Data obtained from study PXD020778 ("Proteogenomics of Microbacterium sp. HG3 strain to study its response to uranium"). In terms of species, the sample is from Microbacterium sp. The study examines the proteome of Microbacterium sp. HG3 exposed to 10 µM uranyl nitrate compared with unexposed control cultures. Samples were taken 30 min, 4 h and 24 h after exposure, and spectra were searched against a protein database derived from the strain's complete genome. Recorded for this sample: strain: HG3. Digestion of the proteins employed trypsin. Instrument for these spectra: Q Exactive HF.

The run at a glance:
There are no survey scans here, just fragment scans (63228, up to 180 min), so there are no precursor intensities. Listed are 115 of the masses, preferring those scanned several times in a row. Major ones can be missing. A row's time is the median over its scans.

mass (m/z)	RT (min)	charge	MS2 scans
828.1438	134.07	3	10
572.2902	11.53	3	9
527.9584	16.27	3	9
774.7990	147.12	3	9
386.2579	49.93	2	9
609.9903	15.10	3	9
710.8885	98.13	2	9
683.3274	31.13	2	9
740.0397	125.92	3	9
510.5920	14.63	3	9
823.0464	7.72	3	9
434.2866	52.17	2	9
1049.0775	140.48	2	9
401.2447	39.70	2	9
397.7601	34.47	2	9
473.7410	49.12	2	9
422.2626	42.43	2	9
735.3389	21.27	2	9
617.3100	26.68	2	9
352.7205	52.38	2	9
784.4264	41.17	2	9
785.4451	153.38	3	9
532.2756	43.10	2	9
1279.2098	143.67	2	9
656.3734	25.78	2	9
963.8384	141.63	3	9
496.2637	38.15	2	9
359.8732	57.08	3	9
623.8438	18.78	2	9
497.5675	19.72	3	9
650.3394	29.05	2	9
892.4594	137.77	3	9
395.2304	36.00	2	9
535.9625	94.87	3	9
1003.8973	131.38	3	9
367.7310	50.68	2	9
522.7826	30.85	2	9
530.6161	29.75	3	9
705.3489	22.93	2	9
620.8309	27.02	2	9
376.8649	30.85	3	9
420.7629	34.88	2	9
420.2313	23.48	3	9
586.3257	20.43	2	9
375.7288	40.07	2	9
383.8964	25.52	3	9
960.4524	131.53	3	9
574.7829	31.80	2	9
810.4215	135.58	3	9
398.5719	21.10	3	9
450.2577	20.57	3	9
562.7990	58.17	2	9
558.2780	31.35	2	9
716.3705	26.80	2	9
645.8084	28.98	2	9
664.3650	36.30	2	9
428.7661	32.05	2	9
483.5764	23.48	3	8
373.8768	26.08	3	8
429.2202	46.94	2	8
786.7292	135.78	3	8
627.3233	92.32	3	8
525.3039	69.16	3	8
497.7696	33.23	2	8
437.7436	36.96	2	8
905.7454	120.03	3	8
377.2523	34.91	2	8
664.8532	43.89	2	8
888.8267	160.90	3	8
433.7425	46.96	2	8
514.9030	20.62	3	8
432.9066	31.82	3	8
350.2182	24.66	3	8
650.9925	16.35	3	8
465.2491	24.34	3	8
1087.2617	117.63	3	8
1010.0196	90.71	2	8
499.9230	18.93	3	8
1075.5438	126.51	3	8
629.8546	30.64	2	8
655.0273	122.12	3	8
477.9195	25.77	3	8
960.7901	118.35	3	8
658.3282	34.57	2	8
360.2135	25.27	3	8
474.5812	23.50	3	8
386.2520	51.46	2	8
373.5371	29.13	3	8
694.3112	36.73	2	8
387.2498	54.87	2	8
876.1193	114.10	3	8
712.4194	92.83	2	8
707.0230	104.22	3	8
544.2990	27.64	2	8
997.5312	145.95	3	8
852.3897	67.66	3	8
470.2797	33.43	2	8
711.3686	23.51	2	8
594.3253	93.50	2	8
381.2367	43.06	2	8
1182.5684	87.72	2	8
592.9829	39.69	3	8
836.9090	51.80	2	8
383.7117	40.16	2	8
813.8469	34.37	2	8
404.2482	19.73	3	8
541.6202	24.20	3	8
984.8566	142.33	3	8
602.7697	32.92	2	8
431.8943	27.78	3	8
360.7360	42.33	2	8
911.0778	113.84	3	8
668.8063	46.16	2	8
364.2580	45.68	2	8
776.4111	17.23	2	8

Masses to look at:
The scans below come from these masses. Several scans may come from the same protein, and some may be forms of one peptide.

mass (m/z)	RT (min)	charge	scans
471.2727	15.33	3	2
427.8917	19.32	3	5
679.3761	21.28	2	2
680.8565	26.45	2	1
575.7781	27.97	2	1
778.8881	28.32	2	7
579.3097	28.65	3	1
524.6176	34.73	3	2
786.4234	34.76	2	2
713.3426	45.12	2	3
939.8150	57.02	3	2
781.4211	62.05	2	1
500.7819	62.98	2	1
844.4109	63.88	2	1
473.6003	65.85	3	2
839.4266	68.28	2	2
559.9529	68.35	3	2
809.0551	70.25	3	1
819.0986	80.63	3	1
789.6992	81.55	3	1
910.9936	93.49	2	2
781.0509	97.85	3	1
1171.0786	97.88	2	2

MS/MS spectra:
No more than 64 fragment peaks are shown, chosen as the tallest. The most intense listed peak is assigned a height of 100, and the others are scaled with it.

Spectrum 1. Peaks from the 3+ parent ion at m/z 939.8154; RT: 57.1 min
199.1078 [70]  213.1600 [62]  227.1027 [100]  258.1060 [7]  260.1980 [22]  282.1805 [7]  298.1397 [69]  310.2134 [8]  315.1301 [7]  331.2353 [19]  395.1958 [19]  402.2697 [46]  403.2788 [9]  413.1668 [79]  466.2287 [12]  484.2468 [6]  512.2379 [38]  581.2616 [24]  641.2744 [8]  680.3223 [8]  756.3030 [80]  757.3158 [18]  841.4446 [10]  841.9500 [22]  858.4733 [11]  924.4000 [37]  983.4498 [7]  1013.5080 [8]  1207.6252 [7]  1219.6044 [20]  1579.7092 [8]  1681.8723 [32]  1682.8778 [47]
Potential peptides: {"LVPAPEADVEDPSLPARSDAAAQDAAIK": "fairly confident, 90%"}
Assigned peaks: 260.1980 (y2) | 331.2353 (y3) | 402.2697 (y4) | 858.4733 (y9) | 1681.8723 (y17) | 841.4446 (y17++) | 213.1600 (b2) | 310.2134 (b3) | 282.1805 (internal LPA) | 298.1397 (internal APE) | 315.1301 (internal AQD) | 395.1958 (internal PAPE) | 413.1668 (internal PEAD) | 466.2287 (internal PAPEA) | 512.2379 (internal PEADV) | 581.2616 (internal PAPEAD) | 641.2744 (internal PEADVE) | 1682.8778 (y17 isotope)

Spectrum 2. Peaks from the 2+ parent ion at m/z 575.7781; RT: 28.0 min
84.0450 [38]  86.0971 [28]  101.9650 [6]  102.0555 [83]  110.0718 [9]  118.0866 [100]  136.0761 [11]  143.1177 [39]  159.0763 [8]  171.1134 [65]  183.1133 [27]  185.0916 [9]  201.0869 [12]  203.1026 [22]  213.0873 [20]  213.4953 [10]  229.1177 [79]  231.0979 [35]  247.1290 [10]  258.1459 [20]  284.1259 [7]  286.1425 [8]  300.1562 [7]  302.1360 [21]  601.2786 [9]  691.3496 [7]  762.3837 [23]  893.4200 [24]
Potential peptides: {"VAETAETTTEV": "confident, 99%"}
Assigned peaks: 118.0866 (y1) | 247.1290 (y2) | 171.1134 (b2) | 300.1562 (b3) | 601.2786 (b6) | 229.1177 (y2-H2O) | 143.1177 (a2) | 185.0916 (internal TT-H2O) | 201.0869 (internal AE) | 203.1026 (internal TT) | 213.0873 (internal ET-H2O) | 231.0979 (internal ET) | 284.1259 (internal AET-H2O) | 302.1360 (internal AET) | 84.0450 (immonium E-H2O) | 102.0555 (immonium E)

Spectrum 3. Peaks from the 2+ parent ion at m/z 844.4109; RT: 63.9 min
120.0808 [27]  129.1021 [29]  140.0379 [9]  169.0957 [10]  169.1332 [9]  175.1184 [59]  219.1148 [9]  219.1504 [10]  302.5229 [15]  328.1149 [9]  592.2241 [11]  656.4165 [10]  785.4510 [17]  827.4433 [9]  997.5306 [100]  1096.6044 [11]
Potential peptides: {"DTEVM[+15.9949]VPDEPAVTIR": "fairly confident, 90%"}
Assigned peaks: 175.1184 (y1) | 656.4165 (y6) | 785.4510 (y7) | 997.5306 (y9) | 1096.6044 (y10) | 592.2241 (b5) | 328.1149 (b3-H2O) | 169.0957 (internal PA)

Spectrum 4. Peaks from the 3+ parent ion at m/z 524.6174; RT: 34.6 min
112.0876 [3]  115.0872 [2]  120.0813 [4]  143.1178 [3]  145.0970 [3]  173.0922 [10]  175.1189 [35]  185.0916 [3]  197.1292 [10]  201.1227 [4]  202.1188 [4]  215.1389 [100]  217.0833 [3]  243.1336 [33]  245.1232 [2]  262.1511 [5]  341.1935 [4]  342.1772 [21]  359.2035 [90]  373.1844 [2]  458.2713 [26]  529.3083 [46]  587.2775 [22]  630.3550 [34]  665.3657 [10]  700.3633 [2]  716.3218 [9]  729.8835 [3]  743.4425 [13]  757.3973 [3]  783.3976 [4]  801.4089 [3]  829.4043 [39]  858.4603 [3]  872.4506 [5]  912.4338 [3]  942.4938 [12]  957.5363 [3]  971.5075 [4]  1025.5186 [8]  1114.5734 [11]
Potential peptides: {"LESERVDITAVPSR": "confident, 99%"}
Assigned peaks: 175.1189 (y1) | 262.1511 (y2) | 359.2035 (y3) | 458.2713 (y4) | 529.3083 (y5) | 630.3550 (y6) | 743.4425 (y7) | 858.4603 (y8) | 957.5363 (y9) | 665.3657 (y12++) | 729.8835 (y13++) | 243.1336 (b2) | 829.4043 (b7) | 942.4938 (b8) | 1114.5734 (b10) | 245.1232 (y2-NH3) | 341.1935 (y3-H2O) | 342.1772 (y3-NH3) | 1025.5186 (b9-H2O) | 215.1389 (a2) | 801.4089 (a7) | 145.0970 (internal TA-CO) | 173.0922 (internal TA) | 185.0916 (internal PS) | 197.1292 (internal VP) | 217.0833 (internal ES) | 373.1844 (internal SER) | 112.0876 (immonium R-NH3)

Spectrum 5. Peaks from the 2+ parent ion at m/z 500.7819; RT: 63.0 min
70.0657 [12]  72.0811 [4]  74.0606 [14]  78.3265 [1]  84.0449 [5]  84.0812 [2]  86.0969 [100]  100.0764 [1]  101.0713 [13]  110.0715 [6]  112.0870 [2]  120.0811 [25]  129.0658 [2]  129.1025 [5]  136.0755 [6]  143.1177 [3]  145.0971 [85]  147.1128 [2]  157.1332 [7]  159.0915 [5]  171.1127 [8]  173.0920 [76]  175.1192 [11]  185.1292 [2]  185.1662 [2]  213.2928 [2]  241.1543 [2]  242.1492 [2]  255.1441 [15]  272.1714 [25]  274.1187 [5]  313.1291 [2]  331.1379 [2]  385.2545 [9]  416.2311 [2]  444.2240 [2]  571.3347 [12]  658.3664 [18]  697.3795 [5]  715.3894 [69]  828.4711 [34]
Potential peptides: {"TALGSWIPR": "confident, 99%"}
Assigned peaks: 175.1192 (y1) | 272.1714 (y2) | 385.2545 (y3) | 571.3347 (y4) | 658.3664 (y5) | 715.3894 (y6) | 828.4711 (y7) | 173.0920 (b2) | 255.1441 (y2-NH3) | 697.3795 (y6-H2O) | 74.0606 (a1) | 145.0971 (a2) | 143.1177 (internal LG-CO) | 157.1332 (internal AL-CO) | 171.1127 (internal LG) | 185.1292 (internal AL) | 242.1492 (internal ALG) | 274.1187 (internal SW) | 313.1291 (internal GSW-H2O) | 331.1379 (internal GSW) | 444.2240 (internal LGSW) | 70.0657 (immonium P) | 86.0969 (immonium L/I) | 112.0870 (immonium R-NH3) | 159.0915 (immonium W)

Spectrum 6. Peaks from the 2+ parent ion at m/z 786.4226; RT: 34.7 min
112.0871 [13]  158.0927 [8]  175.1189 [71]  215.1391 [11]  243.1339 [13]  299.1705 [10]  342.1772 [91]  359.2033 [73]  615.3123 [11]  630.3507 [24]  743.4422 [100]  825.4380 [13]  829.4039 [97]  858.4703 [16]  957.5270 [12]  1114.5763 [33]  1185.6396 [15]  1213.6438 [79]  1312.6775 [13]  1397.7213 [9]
The same neutral mass as scan 4, in a different charge state and at about the same time. The peaks in common include scan 4's b7, b10, y1, y3, y6, y7, y8 and y9.
Potential peptides: {"LESERVDITAVPSR": "confident, 99%"}
Assigned peaks: 175.1189 (y1) | 359.2033 (y3) | 630.3507 (y6) | 743.4422 (y7) | 858.4703 (y8) | 957.5270 (y9) | 243.1339 (b2) | 615.3123 (b5) | 829.4039 (b7) | 1114.5763 (b10) | 1213.6438 (b11) | 1397.7213 (b13) | 158.0927 (y1-NH3) | 342.1772 (y3-NH3) | 1312.6775 (y12-NH3) | 215.1391 (a2) | 1185.6396 (a11) | 112.0871 (immonium R-NH3)

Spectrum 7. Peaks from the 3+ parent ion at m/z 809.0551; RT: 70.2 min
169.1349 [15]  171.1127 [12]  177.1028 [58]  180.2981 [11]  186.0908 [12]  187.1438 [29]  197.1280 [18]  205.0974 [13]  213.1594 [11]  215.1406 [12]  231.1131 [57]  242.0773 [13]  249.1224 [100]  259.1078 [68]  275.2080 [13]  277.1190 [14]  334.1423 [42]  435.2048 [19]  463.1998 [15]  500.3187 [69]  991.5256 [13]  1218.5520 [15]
Potential peptides: no reliable match

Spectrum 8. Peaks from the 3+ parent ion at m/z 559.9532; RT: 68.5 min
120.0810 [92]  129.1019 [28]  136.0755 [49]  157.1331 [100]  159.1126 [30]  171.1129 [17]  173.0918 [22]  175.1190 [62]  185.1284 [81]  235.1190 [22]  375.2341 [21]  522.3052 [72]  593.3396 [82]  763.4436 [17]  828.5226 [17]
Potential peptides: {"ALATAGDDAEAVAFVTR": "fairly confident, 90%"}
Assigned peaks: 175.1190 (y1) | 375.2341 (y3) | 522.3052 (y4) | 593.3396 (y5) | 763.4436 (y7) | 185.1284 (b2) | 157.1331 (a2) | 171.1129 (internal AV) | 173.0918 (internal AT) | 120.0810 (immonium F)

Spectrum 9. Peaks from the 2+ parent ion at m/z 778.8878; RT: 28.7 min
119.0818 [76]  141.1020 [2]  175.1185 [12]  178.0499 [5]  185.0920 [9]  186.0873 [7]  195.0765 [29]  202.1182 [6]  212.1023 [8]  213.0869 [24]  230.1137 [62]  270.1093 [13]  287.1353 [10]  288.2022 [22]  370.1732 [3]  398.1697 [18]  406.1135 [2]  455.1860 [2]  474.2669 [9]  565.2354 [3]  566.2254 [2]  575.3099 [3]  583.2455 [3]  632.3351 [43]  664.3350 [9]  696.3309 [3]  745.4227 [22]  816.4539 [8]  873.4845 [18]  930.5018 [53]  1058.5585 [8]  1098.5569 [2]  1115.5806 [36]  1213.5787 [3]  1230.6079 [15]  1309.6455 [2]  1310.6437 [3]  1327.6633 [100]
Potential peptides: {"TQPDGQGGAIGTGELR": "confident, 99%"}
Assigned peaks: 175.1185 (y1) | 288.2022 (y2) | 474.2669 (y4) | 575.3099 (y5) | 632.3351 (y6) | 745.4227 (y7) | 816.4539 (y8) | 873.4845 (y9) | 930.5018 (y10) | 1058.5585 (y11) | 1115.5806 (y12) | 1230.6079 (y13) | 1327.6633 (y14) | 664.3350 (y14++) | 230.1137 (b2) | 1098.5569 (y12-NH3) | 1213.5787 (y13-NH3) | 1309.6455 (y14-H2O) | 1310.6437 (y14-NH3) | 212.1023 (b2-H2O) | 213.0869 (b2-NH3) | 202.1182 (a2) | 186.0873 (internal GQ) | 270.1093 (internal PDG) | 398.1697 (internal QPDG) | 455.1860 (internal PDGQG)

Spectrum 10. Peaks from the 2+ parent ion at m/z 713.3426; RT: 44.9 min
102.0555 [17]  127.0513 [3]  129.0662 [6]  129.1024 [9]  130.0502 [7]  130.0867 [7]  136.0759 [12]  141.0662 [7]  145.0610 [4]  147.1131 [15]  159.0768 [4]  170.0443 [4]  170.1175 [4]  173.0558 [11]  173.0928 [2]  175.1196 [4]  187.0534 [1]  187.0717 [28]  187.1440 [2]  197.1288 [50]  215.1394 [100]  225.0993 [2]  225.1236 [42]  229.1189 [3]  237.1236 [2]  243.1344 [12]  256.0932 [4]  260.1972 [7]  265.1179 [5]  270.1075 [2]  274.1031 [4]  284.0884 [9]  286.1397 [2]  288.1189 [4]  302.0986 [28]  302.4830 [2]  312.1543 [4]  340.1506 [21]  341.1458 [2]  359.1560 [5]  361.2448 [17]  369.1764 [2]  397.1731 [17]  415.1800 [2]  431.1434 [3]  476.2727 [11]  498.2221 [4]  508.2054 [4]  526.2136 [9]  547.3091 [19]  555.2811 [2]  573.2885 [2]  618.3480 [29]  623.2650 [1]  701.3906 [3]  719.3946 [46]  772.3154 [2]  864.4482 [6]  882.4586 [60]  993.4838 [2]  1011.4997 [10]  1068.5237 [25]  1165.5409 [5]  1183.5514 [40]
Potential peptides: {"ELDGEYTAADTLK": "confident, 99%"}
Assigned peaks: 147.1131 (y1) | 260.1972 (y2) | 361.2448 (y3) | 476.2727 (y4) | 547.3091 (y5) | 618.3480 (y6) | 719.3946 (y7) | 882.4586 (y8) | 1011.4997 (y9) | 1068.5237 (y10) | 1183.5514 (y11) | 243.1344 (b2) | 415.1800 (b4) | 129.1024 (y1-H2O) | 130.0867 (y1-NH3) | 701.3906 (y7-H2O) | 864.4482 (y8-H2O) | 993.4838 (y9-H2O) | 1165.5409 (y11-H2O) | 225.1236 (b2-H2O) | 340.1506 (b3-H2O) | 397.1731 (b4-H2O) | 526.2136 (b5-H2O) | 102.0555 (a1) | 215.1394 (a2) | 145.0610 (internal DG-CO) | 159.0768 (internal GE-CO) | 173.0558 (internal DG) | 173.0928 (internal TA) | 187.0717 (internal GE) | 229.1189 (internal LD) | 237.1236 (internal YT-CO) | 265.1179 (internal YT) | 270.1075 (internal ADT-H2O) | 284.0884 (internal DGE-H2O) | 286.1397 (internal LDG) | 288.1189 (internal ADT) | 302.0986 (internal DGE) | 359.1560 (internal TAAD) | 136.0759 (immonium Y)

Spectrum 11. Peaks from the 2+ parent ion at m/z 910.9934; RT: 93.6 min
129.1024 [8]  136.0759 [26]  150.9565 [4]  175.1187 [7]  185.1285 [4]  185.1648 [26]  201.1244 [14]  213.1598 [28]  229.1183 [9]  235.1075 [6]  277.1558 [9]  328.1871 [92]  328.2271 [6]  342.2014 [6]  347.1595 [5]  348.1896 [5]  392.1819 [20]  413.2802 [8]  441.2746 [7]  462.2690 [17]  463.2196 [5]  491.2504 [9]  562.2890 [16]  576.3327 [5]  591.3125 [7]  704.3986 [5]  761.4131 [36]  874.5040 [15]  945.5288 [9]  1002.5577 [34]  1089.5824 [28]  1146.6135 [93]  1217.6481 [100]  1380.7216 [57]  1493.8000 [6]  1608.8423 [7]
Potential peptides: {"VLDLYAGSGALGLESLSR": "confident, 99%"}
Assigned peaks: 175.1187 (y1) | 462.2690 (y4) | 591.3125 (y5) | 704.3986 (y6) | 761.4131 (y7) | 874.5040 (y8) | 945.5288 (y9) | 1002.5577 (y10) | 1089.5824 (y11) | 1146.6135 (y12) | 1217.6481 (y13) | 1380.7216 (y14) | 1493.8000 (y15) | 1608.8423 (y16) | 213.1598 (b2) | 328.1871 (b3) | 441.2746 (b4) | 185.1648 (a2) | 185.1285 (internal AL) | 201.1244 (internal SL) | 229.1183 (internal LD) | 235.1075 (internal YA) | 277.1558 (internal LY) | 342.2014 (internal LDL) | 348.1896 (internal LYA) | 392.1819 (internal DLY) | 463.2196 (internal DLYA) | 136.0759 (immonium Y)

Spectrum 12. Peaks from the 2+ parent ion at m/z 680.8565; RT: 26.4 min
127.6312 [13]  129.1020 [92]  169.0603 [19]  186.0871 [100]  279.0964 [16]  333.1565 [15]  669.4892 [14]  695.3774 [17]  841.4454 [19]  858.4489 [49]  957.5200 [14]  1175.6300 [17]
Potential peptides: {"GQFAVYHAVSGPK": "fairly confident, 90%"}
Assigned peaks: 695.3774 (y7) | 858.4489 (y8) | 957.5200 (y9) | 1175.6300 (y11) | 186.0871 (b2) | 333.1565 (b3) | 129.1020 (y1-H2O) | 169.0603 (b2-NH3)

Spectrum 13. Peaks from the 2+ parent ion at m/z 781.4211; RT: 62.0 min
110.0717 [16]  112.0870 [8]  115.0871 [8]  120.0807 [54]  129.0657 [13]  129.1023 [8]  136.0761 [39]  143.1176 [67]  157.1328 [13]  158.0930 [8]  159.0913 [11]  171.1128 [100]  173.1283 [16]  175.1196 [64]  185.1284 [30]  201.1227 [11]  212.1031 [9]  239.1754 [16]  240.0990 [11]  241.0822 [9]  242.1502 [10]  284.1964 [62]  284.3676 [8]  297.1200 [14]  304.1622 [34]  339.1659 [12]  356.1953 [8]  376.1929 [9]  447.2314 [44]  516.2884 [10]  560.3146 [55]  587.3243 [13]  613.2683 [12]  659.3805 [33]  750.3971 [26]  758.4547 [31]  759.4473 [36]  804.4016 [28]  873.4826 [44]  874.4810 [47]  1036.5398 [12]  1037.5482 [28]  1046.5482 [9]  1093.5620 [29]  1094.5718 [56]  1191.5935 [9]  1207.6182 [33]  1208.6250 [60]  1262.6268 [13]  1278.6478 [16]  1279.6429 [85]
Potential peptides: {"VAIANGYDVVIANSR": "confident, 99%"}
Assigned peaks: 175.1196 (y1) | 376.1929 (y3) | 447.2314 (y4) | 560.3146 (y5) | 659.3805 (y6) | 758.4547 (y7) | 873.4826 (y8) | 1036.5398 (y9) | 1093.5620 (y10) | 1207.6182 (y11) | 1278.6478 (y12) | 171.1128 (b2) | 284.1964 (b3) | 804.4016 (b8) | 158.0930 (y1-NH3) | 143.1176 (a2) | 157.1328 (internal AI-CO) | 185.1284 (internal AI) | 356.1953 (internal IANG) | 112.0870 (immonium R-NH3) | 136.0761 (immonium Y) | 874.4810 (y8 isotope)

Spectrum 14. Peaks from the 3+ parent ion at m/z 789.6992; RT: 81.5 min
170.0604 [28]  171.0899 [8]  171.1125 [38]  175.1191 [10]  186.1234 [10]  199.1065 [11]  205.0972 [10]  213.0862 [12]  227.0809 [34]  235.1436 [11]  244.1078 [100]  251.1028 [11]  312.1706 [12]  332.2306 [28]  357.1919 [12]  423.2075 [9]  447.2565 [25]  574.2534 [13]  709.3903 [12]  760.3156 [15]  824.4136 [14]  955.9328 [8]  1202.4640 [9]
Potential peptides: {"WGITPPYTDADYYDYVDGKK": "fairly confident, 90%"}
Assigned peaks: 332.2306 (y3) | 447.2565 (y4) | 709.3903 (y6) | 824.4136 (y7) | 244.1078 (b2) | 357.1919 (b3) | 171.1125 (internal GI) | 186.1234 (internal GK) | 199.1065 (internal TP) | 574.2534 (internal PPYTD)

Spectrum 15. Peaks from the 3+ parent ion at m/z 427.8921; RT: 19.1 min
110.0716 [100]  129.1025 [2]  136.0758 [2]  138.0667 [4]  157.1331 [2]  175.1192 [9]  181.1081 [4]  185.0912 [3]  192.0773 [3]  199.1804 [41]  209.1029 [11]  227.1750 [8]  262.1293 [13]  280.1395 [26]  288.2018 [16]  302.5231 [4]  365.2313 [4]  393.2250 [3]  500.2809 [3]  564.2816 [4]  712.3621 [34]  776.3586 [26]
Potential peptides: {"LLAAHPDM[+15.9949]EIR": "confident, 99%"}
Assigned peaks: 175.1192 (y1) | 288.2018 (y2) | 564.2816 (y4) | 776.3586 (y6) | 227.1750 (b2) | 500.2809 (y4-CH4SO) | 712.3621 (y6-CH4SO) | 199.1804 (a2) | 181.1081 (internal AH-CO) | 209.1029 (internal AH) | 280.1395 (internal AAH) | 393.2250 (internal LAAH) | 110.0716 (immonium H)

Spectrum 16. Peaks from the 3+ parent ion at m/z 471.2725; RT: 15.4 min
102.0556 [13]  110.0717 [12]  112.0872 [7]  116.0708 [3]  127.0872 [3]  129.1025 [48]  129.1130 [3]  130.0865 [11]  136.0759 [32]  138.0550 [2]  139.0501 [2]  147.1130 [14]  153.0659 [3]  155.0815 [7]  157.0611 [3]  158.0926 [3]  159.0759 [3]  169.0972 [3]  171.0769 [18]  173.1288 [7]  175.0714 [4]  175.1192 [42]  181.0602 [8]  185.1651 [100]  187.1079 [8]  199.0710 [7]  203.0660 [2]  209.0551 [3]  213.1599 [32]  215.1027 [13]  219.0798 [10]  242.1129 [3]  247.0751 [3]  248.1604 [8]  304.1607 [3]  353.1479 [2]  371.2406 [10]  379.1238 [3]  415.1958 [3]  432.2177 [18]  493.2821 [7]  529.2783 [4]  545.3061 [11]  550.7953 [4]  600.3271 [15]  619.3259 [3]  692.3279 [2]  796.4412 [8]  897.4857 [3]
Potential peptides: {"VIVDATGTQRPVR": "fairly confident, 90%"}
Assigned peaks: 175.1192 (y1) | 371.2406 (y3) | 493.2821 (y9++) | 550.7953 (y10++) | 600.3271 (y11++) | 213.1599 (b2) | 158.0926 (y1-NH3) | 796.4412 (y7-NH3) | 897.4857 (y8-NH3) | 185.1651 (a2) | 159.0759 (internal TG) | 187.1079 (internal VD-CO) | 215.1027 (internal VD) | 112.0872 (immonium R-NH3) | 129.1130 (immonium R)

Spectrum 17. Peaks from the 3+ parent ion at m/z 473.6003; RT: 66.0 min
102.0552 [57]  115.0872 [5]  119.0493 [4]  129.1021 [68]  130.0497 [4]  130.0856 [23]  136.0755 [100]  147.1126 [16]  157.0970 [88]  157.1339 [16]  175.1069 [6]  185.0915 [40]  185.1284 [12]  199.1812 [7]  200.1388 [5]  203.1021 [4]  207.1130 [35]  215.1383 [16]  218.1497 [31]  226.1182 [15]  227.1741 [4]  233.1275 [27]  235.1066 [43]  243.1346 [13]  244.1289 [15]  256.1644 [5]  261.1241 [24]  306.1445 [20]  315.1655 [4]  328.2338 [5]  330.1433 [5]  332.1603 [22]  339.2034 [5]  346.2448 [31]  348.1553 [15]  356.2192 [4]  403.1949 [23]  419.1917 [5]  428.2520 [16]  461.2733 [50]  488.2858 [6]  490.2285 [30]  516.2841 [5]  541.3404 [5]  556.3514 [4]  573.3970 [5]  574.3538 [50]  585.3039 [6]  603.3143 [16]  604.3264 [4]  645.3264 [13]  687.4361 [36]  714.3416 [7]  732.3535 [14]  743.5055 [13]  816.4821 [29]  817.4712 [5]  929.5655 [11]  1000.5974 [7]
Potential peptides: {"SPYAALELLDKAK": "confident, 98%"}
Assigned peaks: 147.1126 (y1) | 218.1497 (y2) | 346.2448 (y3) | 461.2733 (y4) | 574.3538 (y5) | 687.4361 (y6) | 816.4821 (y7) | 929.5655 (y8) | 1000.5974 (y9) | 185.0915 (b2) | 348.1553 (b3) | 419.1917 (b4) | 490.2285 (b5) | 603.3143 (b6) | 732.3535 (b7) | 129.1021 (y1-H2O) | 130.0856 (y1-NH3) | 200.1388 (y2-H2O) | 328.2338 (y3-H2O) | 330.1433 (b3-H2O) | 585.3039 (b6-H2O) | 714.3416 (b7-H2O) | 157.0970 (a2) | 157.1339 (internal AL-CO) | 185.1284 (internal AL) | 199.1812 (internal LL-CO) | 207.1130 (internal YA-CO) | 215.1383 (internal LE-CO) | 227.1741 (internal LL) | 233.1275 (internal PY-CO) | 235.1066 (internal YA) | 243.1346 (internal LE) | 244.1289 (internal DK) | 256.1644 (internal AAL) | 261.1241 (internal PY) | 306.1445 (internal YAA) | 315.1655 (internal DKA) | 332.1603 (internal PYA) | 356.2192 (internal LEL) | 403.1949 (internal PYAA) | 428.2520 (internal LDKA) | 516.2841 (internal PYAAL) | 645.3264 (internal PYAALE) | 102.0552 (immonium E) | 136.0755 (immonium Y)

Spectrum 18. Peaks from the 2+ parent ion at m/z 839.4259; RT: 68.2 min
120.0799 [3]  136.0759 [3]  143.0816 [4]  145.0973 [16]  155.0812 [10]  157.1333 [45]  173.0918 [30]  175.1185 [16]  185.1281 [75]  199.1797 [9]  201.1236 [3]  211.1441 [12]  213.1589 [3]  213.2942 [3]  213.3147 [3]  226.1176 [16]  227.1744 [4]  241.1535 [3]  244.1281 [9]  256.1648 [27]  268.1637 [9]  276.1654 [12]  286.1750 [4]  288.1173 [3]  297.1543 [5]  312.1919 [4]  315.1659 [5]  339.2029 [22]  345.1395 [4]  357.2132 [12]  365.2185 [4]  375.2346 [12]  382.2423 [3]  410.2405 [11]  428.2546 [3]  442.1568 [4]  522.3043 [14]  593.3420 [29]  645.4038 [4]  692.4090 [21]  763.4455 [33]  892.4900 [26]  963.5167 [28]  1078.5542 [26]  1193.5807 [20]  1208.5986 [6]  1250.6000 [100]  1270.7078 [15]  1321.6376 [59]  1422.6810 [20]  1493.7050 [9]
The same neutral mass as scan 8, at another charge and at about the same time. The peaks in common include scan 8's b2, y1, y3, y4, y5 and y7.
Potential peptides: {"ALATAGDDAEAVAFVTR": "confident, 99%"}
Assigned peaks: 175.1185 (y1) | 276.1654 (y2) | 375.2346 (y3) | 522.3043 (y4) | 593.3420 (y5) | 692.4090 (y6) | 763.4455 (y7) | 892.4900 (y8) | 963.5167 (y9) | 1078.5542 (y10) | 1193.5807 (y11) | 1250.6000 (y12) | 1321.6376 (y13) | 1422.6810 (y14) | 1493.7050 (y15) | 185.1281 (b2) | 256.1648 (b3) | 357.2132 (b4) | 428.2546 (b5) | 339.2029 (b4-H2O) | 410.2405 (b5-H2O) | 157.1333 (a2) | 145.0973 (internal AT-CO) | 155.0812 (internal AT-H2O) | 173.0918 (internal AT) | 201.1236 (internal VT) | 226.1176 (internal ATA-H2O) | 244.1281 (internal ATA) | 268.1637 (internal LAT-H2O) | 286.1750 (internal LAT) | 345.1395 (internal TAGD) | 120.0799 (immonium F)

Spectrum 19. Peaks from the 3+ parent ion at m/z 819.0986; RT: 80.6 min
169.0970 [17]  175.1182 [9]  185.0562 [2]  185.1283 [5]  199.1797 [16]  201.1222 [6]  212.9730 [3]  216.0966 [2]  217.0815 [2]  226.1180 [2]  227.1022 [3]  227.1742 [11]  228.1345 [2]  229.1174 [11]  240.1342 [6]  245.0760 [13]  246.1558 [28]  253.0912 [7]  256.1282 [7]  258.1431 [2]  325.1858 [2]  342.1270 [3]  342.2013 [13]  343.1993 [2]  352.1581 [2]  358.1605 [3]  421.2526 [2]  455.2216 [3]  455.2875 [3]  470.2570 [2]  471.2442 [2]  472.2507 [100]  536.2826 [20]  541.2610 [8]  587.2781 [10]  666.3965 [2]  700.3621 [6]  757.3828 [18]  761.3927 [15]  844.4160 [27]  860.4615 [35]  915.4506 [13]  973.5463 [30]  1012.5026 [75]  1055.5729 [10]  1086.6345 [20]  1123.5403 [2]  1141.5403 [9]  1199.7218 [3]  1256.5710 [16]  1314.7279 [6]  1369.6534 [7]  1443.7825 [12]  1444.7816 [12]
Potential peptides: {"ALVHDPQVLLLDEPASGLDPEAR": "confident, 99%"}
Assigned peaks: 175.1182 (y1) | 246.1558 (y2) | 472.2507 (y4) | 587.2781 (y5) | 700.3621 (y6) | 757.3828 (y7) | 844.4160 (y8) | 915.4506 (y9) | 1012.5026 (y10) | 1141.5403 (y11) | 1256.5710 (y12) | 1369.6534 (y13) | 185.1283 (b2) | 421.2526 (b4) | 536.2826 (b5) | 761.3927 (b7) | 860.4615 (b8) | 973.5463 (b9) | 1086.6345 (b10) | 1199.7218 (b11) | 1314.7279 (b12) | 1443.7825 (b13) | 455.2216 (y4-NH3) | 1123.5403 (y11-H2O) | 169.0970 (internal PA) | 199.1797 (internal LL-CO) | 201.1222 (internal LD-CO) | 216.0966 (internal ASG) | 217.0815 (internal DE-CO) | 226.1180 (internal PQ) | 227.1022 (internal EP) | 227.1742 (internal LL) | 228.1345 (internal QV) | 229.1174 (internal LD) | 240.1342 (internal SGL-H2O) | 245.0760 (internal DE) | 253.0912 (internal HD) | 256.1282 (internal PAS) | 258.1431 (internal SGL) | 325.1858 (internal PQV) | 342.1270 (internal DEP) | 342.2013 (internal LLD) | 352.1581 (internal VHD) | 358.1605 (internal LDE) | 455.2875 (internal LLLD) | 471.2442 (internal LLDE) | 541.2610 (internal PASGLD) | 1444.7816 (b13 isotope)

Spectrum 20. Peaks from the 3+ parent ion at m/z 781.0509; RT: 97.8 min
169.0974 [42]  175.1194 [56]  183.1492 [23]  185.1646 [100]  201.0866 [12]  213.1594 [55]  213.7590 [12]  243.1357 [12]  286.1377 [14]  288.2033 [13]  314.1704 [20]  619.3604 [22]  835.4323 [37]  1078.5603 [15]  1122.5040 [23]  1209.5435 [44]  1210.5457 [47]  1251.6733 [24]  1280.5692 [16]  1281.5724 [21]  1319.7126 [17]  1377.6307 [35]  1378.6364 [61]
Potential peptides: {"LVFTGVEAFPASGDDSEMTVLR": "fairly confident, 90%"}
Assigned peaks: 175.1194 (y1) | 288.2033 (y2) | 619.3604 (y5) | 835.4323 (y7) | 1122.5040 (y10) | 1209.5435 (y11) | 1280.5692 (y12) | 1377.6307 (y13) | 213.1594 (b2) | 185.1646 (a2) | 169.0974 (internal PA) | 201.0866 (internal EA) | 286.1377 (internal GVE) | 1210.5457 (y11 isotope) | 1281.5724 (y12 isotope)

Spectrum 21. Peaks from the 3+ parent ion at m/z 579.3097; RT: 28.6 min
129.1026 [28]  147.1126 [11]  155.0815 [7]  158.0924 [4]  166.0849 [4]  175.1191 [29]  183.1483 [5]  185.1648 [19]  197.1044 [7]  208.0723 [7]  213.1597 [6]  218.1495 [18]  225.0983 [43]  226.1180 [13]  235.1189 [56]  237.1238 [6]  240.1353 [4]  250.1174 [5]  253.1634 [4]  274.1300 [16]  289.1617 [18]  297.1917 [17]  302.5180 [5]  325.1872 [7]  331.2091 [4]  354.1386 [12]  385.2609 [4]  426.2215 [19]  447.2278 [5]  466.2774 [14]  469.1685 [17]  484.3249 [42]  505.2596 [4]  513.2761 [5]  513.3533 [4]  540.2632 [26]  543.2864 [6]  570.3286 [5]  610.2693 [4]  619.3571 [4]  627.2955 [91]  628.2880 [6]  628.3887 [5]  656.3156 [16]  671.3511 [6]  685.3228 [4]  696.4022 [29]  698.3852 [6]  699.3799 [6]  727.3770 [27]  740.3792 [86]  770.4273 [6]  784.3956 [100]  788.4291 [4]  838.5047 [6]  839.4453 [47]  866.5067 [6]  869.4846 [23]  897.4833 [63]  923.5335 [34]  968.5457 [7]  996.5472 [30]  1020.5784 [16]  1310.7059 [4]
Potential peptides: {"LRDAGVDGIVLSNHGGR": "confident, 99%"}
Assigned peaks: 175.1191 (y1) | 289.1617 (y3) | 426.2215 (y4) | 540.2632 (y5) | 627.2955 (y6) | 740.3792 (y7) | 839.4453 (y8) | 513.2761 (b5) | 727.3770 (b7) | 784.3956 (b8) | 897.4833 (b9) | 996.5472 (b10) | 1310.7059 (b13) | 158.0924 (y1-NH3) | 610.2693 (y6-NH3) | 253.1634 (b2-NH3) | 699.3799 (a7) | 869.4846 (a9) | 968.5457 (a10) | 185.1648 (internal IV-CO) | 213.1597 (internal IV)

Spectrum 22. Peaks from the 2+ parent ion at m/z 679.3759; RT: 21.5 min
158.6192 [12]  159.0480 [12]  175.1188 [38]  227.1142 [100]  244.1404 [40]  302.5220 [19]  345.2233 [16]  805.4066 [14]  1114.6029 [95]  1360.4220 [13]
Potential peptides: {"SRPLVETTEGIR": "fairly confident, 90%"}
Assigned peaks: 175.1188 (y1) | 345.2233 (y3) | 805.4066 (y7) | 1114.6029 (y10) | 244.1404 (b2) | 227.1142 (b2-NH3)

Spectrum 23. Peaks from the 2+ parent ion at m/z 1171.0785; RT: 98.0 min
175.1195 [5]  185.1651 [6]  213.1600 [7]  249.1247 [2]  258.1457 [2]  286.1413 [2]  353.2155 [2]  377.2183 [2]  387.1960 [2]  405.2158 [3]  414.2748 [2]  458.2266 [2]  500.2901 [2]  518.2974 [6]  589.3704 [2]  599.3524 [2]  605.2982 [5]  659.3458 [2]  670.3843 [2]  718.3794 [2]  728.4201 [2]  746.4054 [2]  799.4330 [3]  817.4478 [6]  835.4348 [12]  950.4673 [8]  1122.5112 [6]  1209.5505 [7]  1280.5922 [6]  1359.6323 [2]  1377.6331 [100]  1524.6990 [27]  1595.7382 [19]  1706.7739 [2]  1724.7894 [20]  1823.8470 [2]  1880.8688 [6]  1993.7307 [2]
Same neutral mass as scan 20, at another charge and at about the same time. Recurring here: scan 20's b2, y1, y7, y10, y11, y12 and y13.
Potential peptides: {"LVFTGVEAFPASGDDSEMTVLR": "confident, 99%"}
Assigned peaks: 175.1195 (y1) | 835.4348 (y7) | 950.4673 (y8) | 1122.5112 (y10) | 1209.5505 (y11) | 1280.5922 (y12) | 1377.6331 (y13) | 1524.6990 (y14) | 1595.7382 (y15) | 1724.7894 (y16) | 1823.8470 (y17) | 1880.8688 (y18) | 213.1600 (b2) | 518.2974 (b5) | 746.4054 (b7) | 817.4478 (b8) | 1359.6323 (y13-H2O) | 1706.7739 (y16-H2O) | 500.2901 (b5-H2O) | 599.3524 (b6-H2O) | 799.4330 (b8-H2O) | 185.1651 (a2) | 249.1247 (internal FT) | 258.1457 (internal TGV) | 286.1413 (internal GVE) | 405.2158 (internal VFTG)

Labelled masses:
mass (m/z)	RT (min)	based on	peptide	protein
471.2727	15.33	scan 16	VIVDATGTQRPVR	-
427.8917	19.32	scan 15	LLAAHPDM[+15.9949]EIR	-
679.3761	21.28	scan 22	SRPLVETTEGIR	Na+/H+ antiporter subunit A (A0ACD4B6T3)
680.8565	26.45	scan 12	GQFAVYHAVSGPK	-
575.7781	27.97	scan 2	VAETAETTTEV	-
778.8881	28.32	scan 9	TQPDGQGGAIGTGELR	-
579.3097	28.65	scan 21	LRDAGVDGIVLSNHGGR	Alpha-hydroxy-acid oxidizing protein (A0ACD4B3F7)
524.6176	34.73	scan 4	LESERVDITAVPSR	-
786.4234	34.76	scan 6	LESERVDITAVPSR	-
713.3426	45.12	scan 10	ELDGEYTAADTLK	-
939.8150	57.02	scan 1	LVPAPEADVEDPSLPARSDAAAQDAAIK	-
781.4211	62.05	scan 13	VAIANGYDVVIANSR	NADP oxidoreductase (A0AAD3X0W4)
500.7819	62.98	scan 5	TALGSWIPR	-
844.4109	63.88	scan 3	DTEVM[+15.9949]VPDEPAVTIR	-
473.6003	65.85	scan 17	SPYAALELLDKAK	-
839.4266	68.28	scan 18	ALATAGDDAEAVAFVTR	NADP oxidoreductase (A0AAD3X0W4)
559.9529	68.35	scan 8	ALATAGDDAEAVAFVTR	NADP oxidoreductase (A0AAD3X0W4)
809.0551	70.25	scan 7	unknown	-
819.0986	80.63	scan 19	ALVHDPQVLLLDEPASGLDPEAR	-
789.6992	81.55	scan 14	WGITPPYTDADYYDYVDGKK	-
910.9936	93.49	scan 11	VLDLYAGSGALGLESLSR	-
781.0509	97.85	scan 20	LVFTGVEAFPASGDDSEMTVLR	-
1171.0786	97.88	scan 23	LVFTGVEAFPASGDDSEMTVLR	-

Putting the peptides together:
- Scans 8, 13 and 18: 2 peptides of NADP oxidoreductase (F6W70_12680, A0AAD3X0W4, Microbacterium maritypicum). These scans cover residues 19-33 and 149-165 of its 213 residues.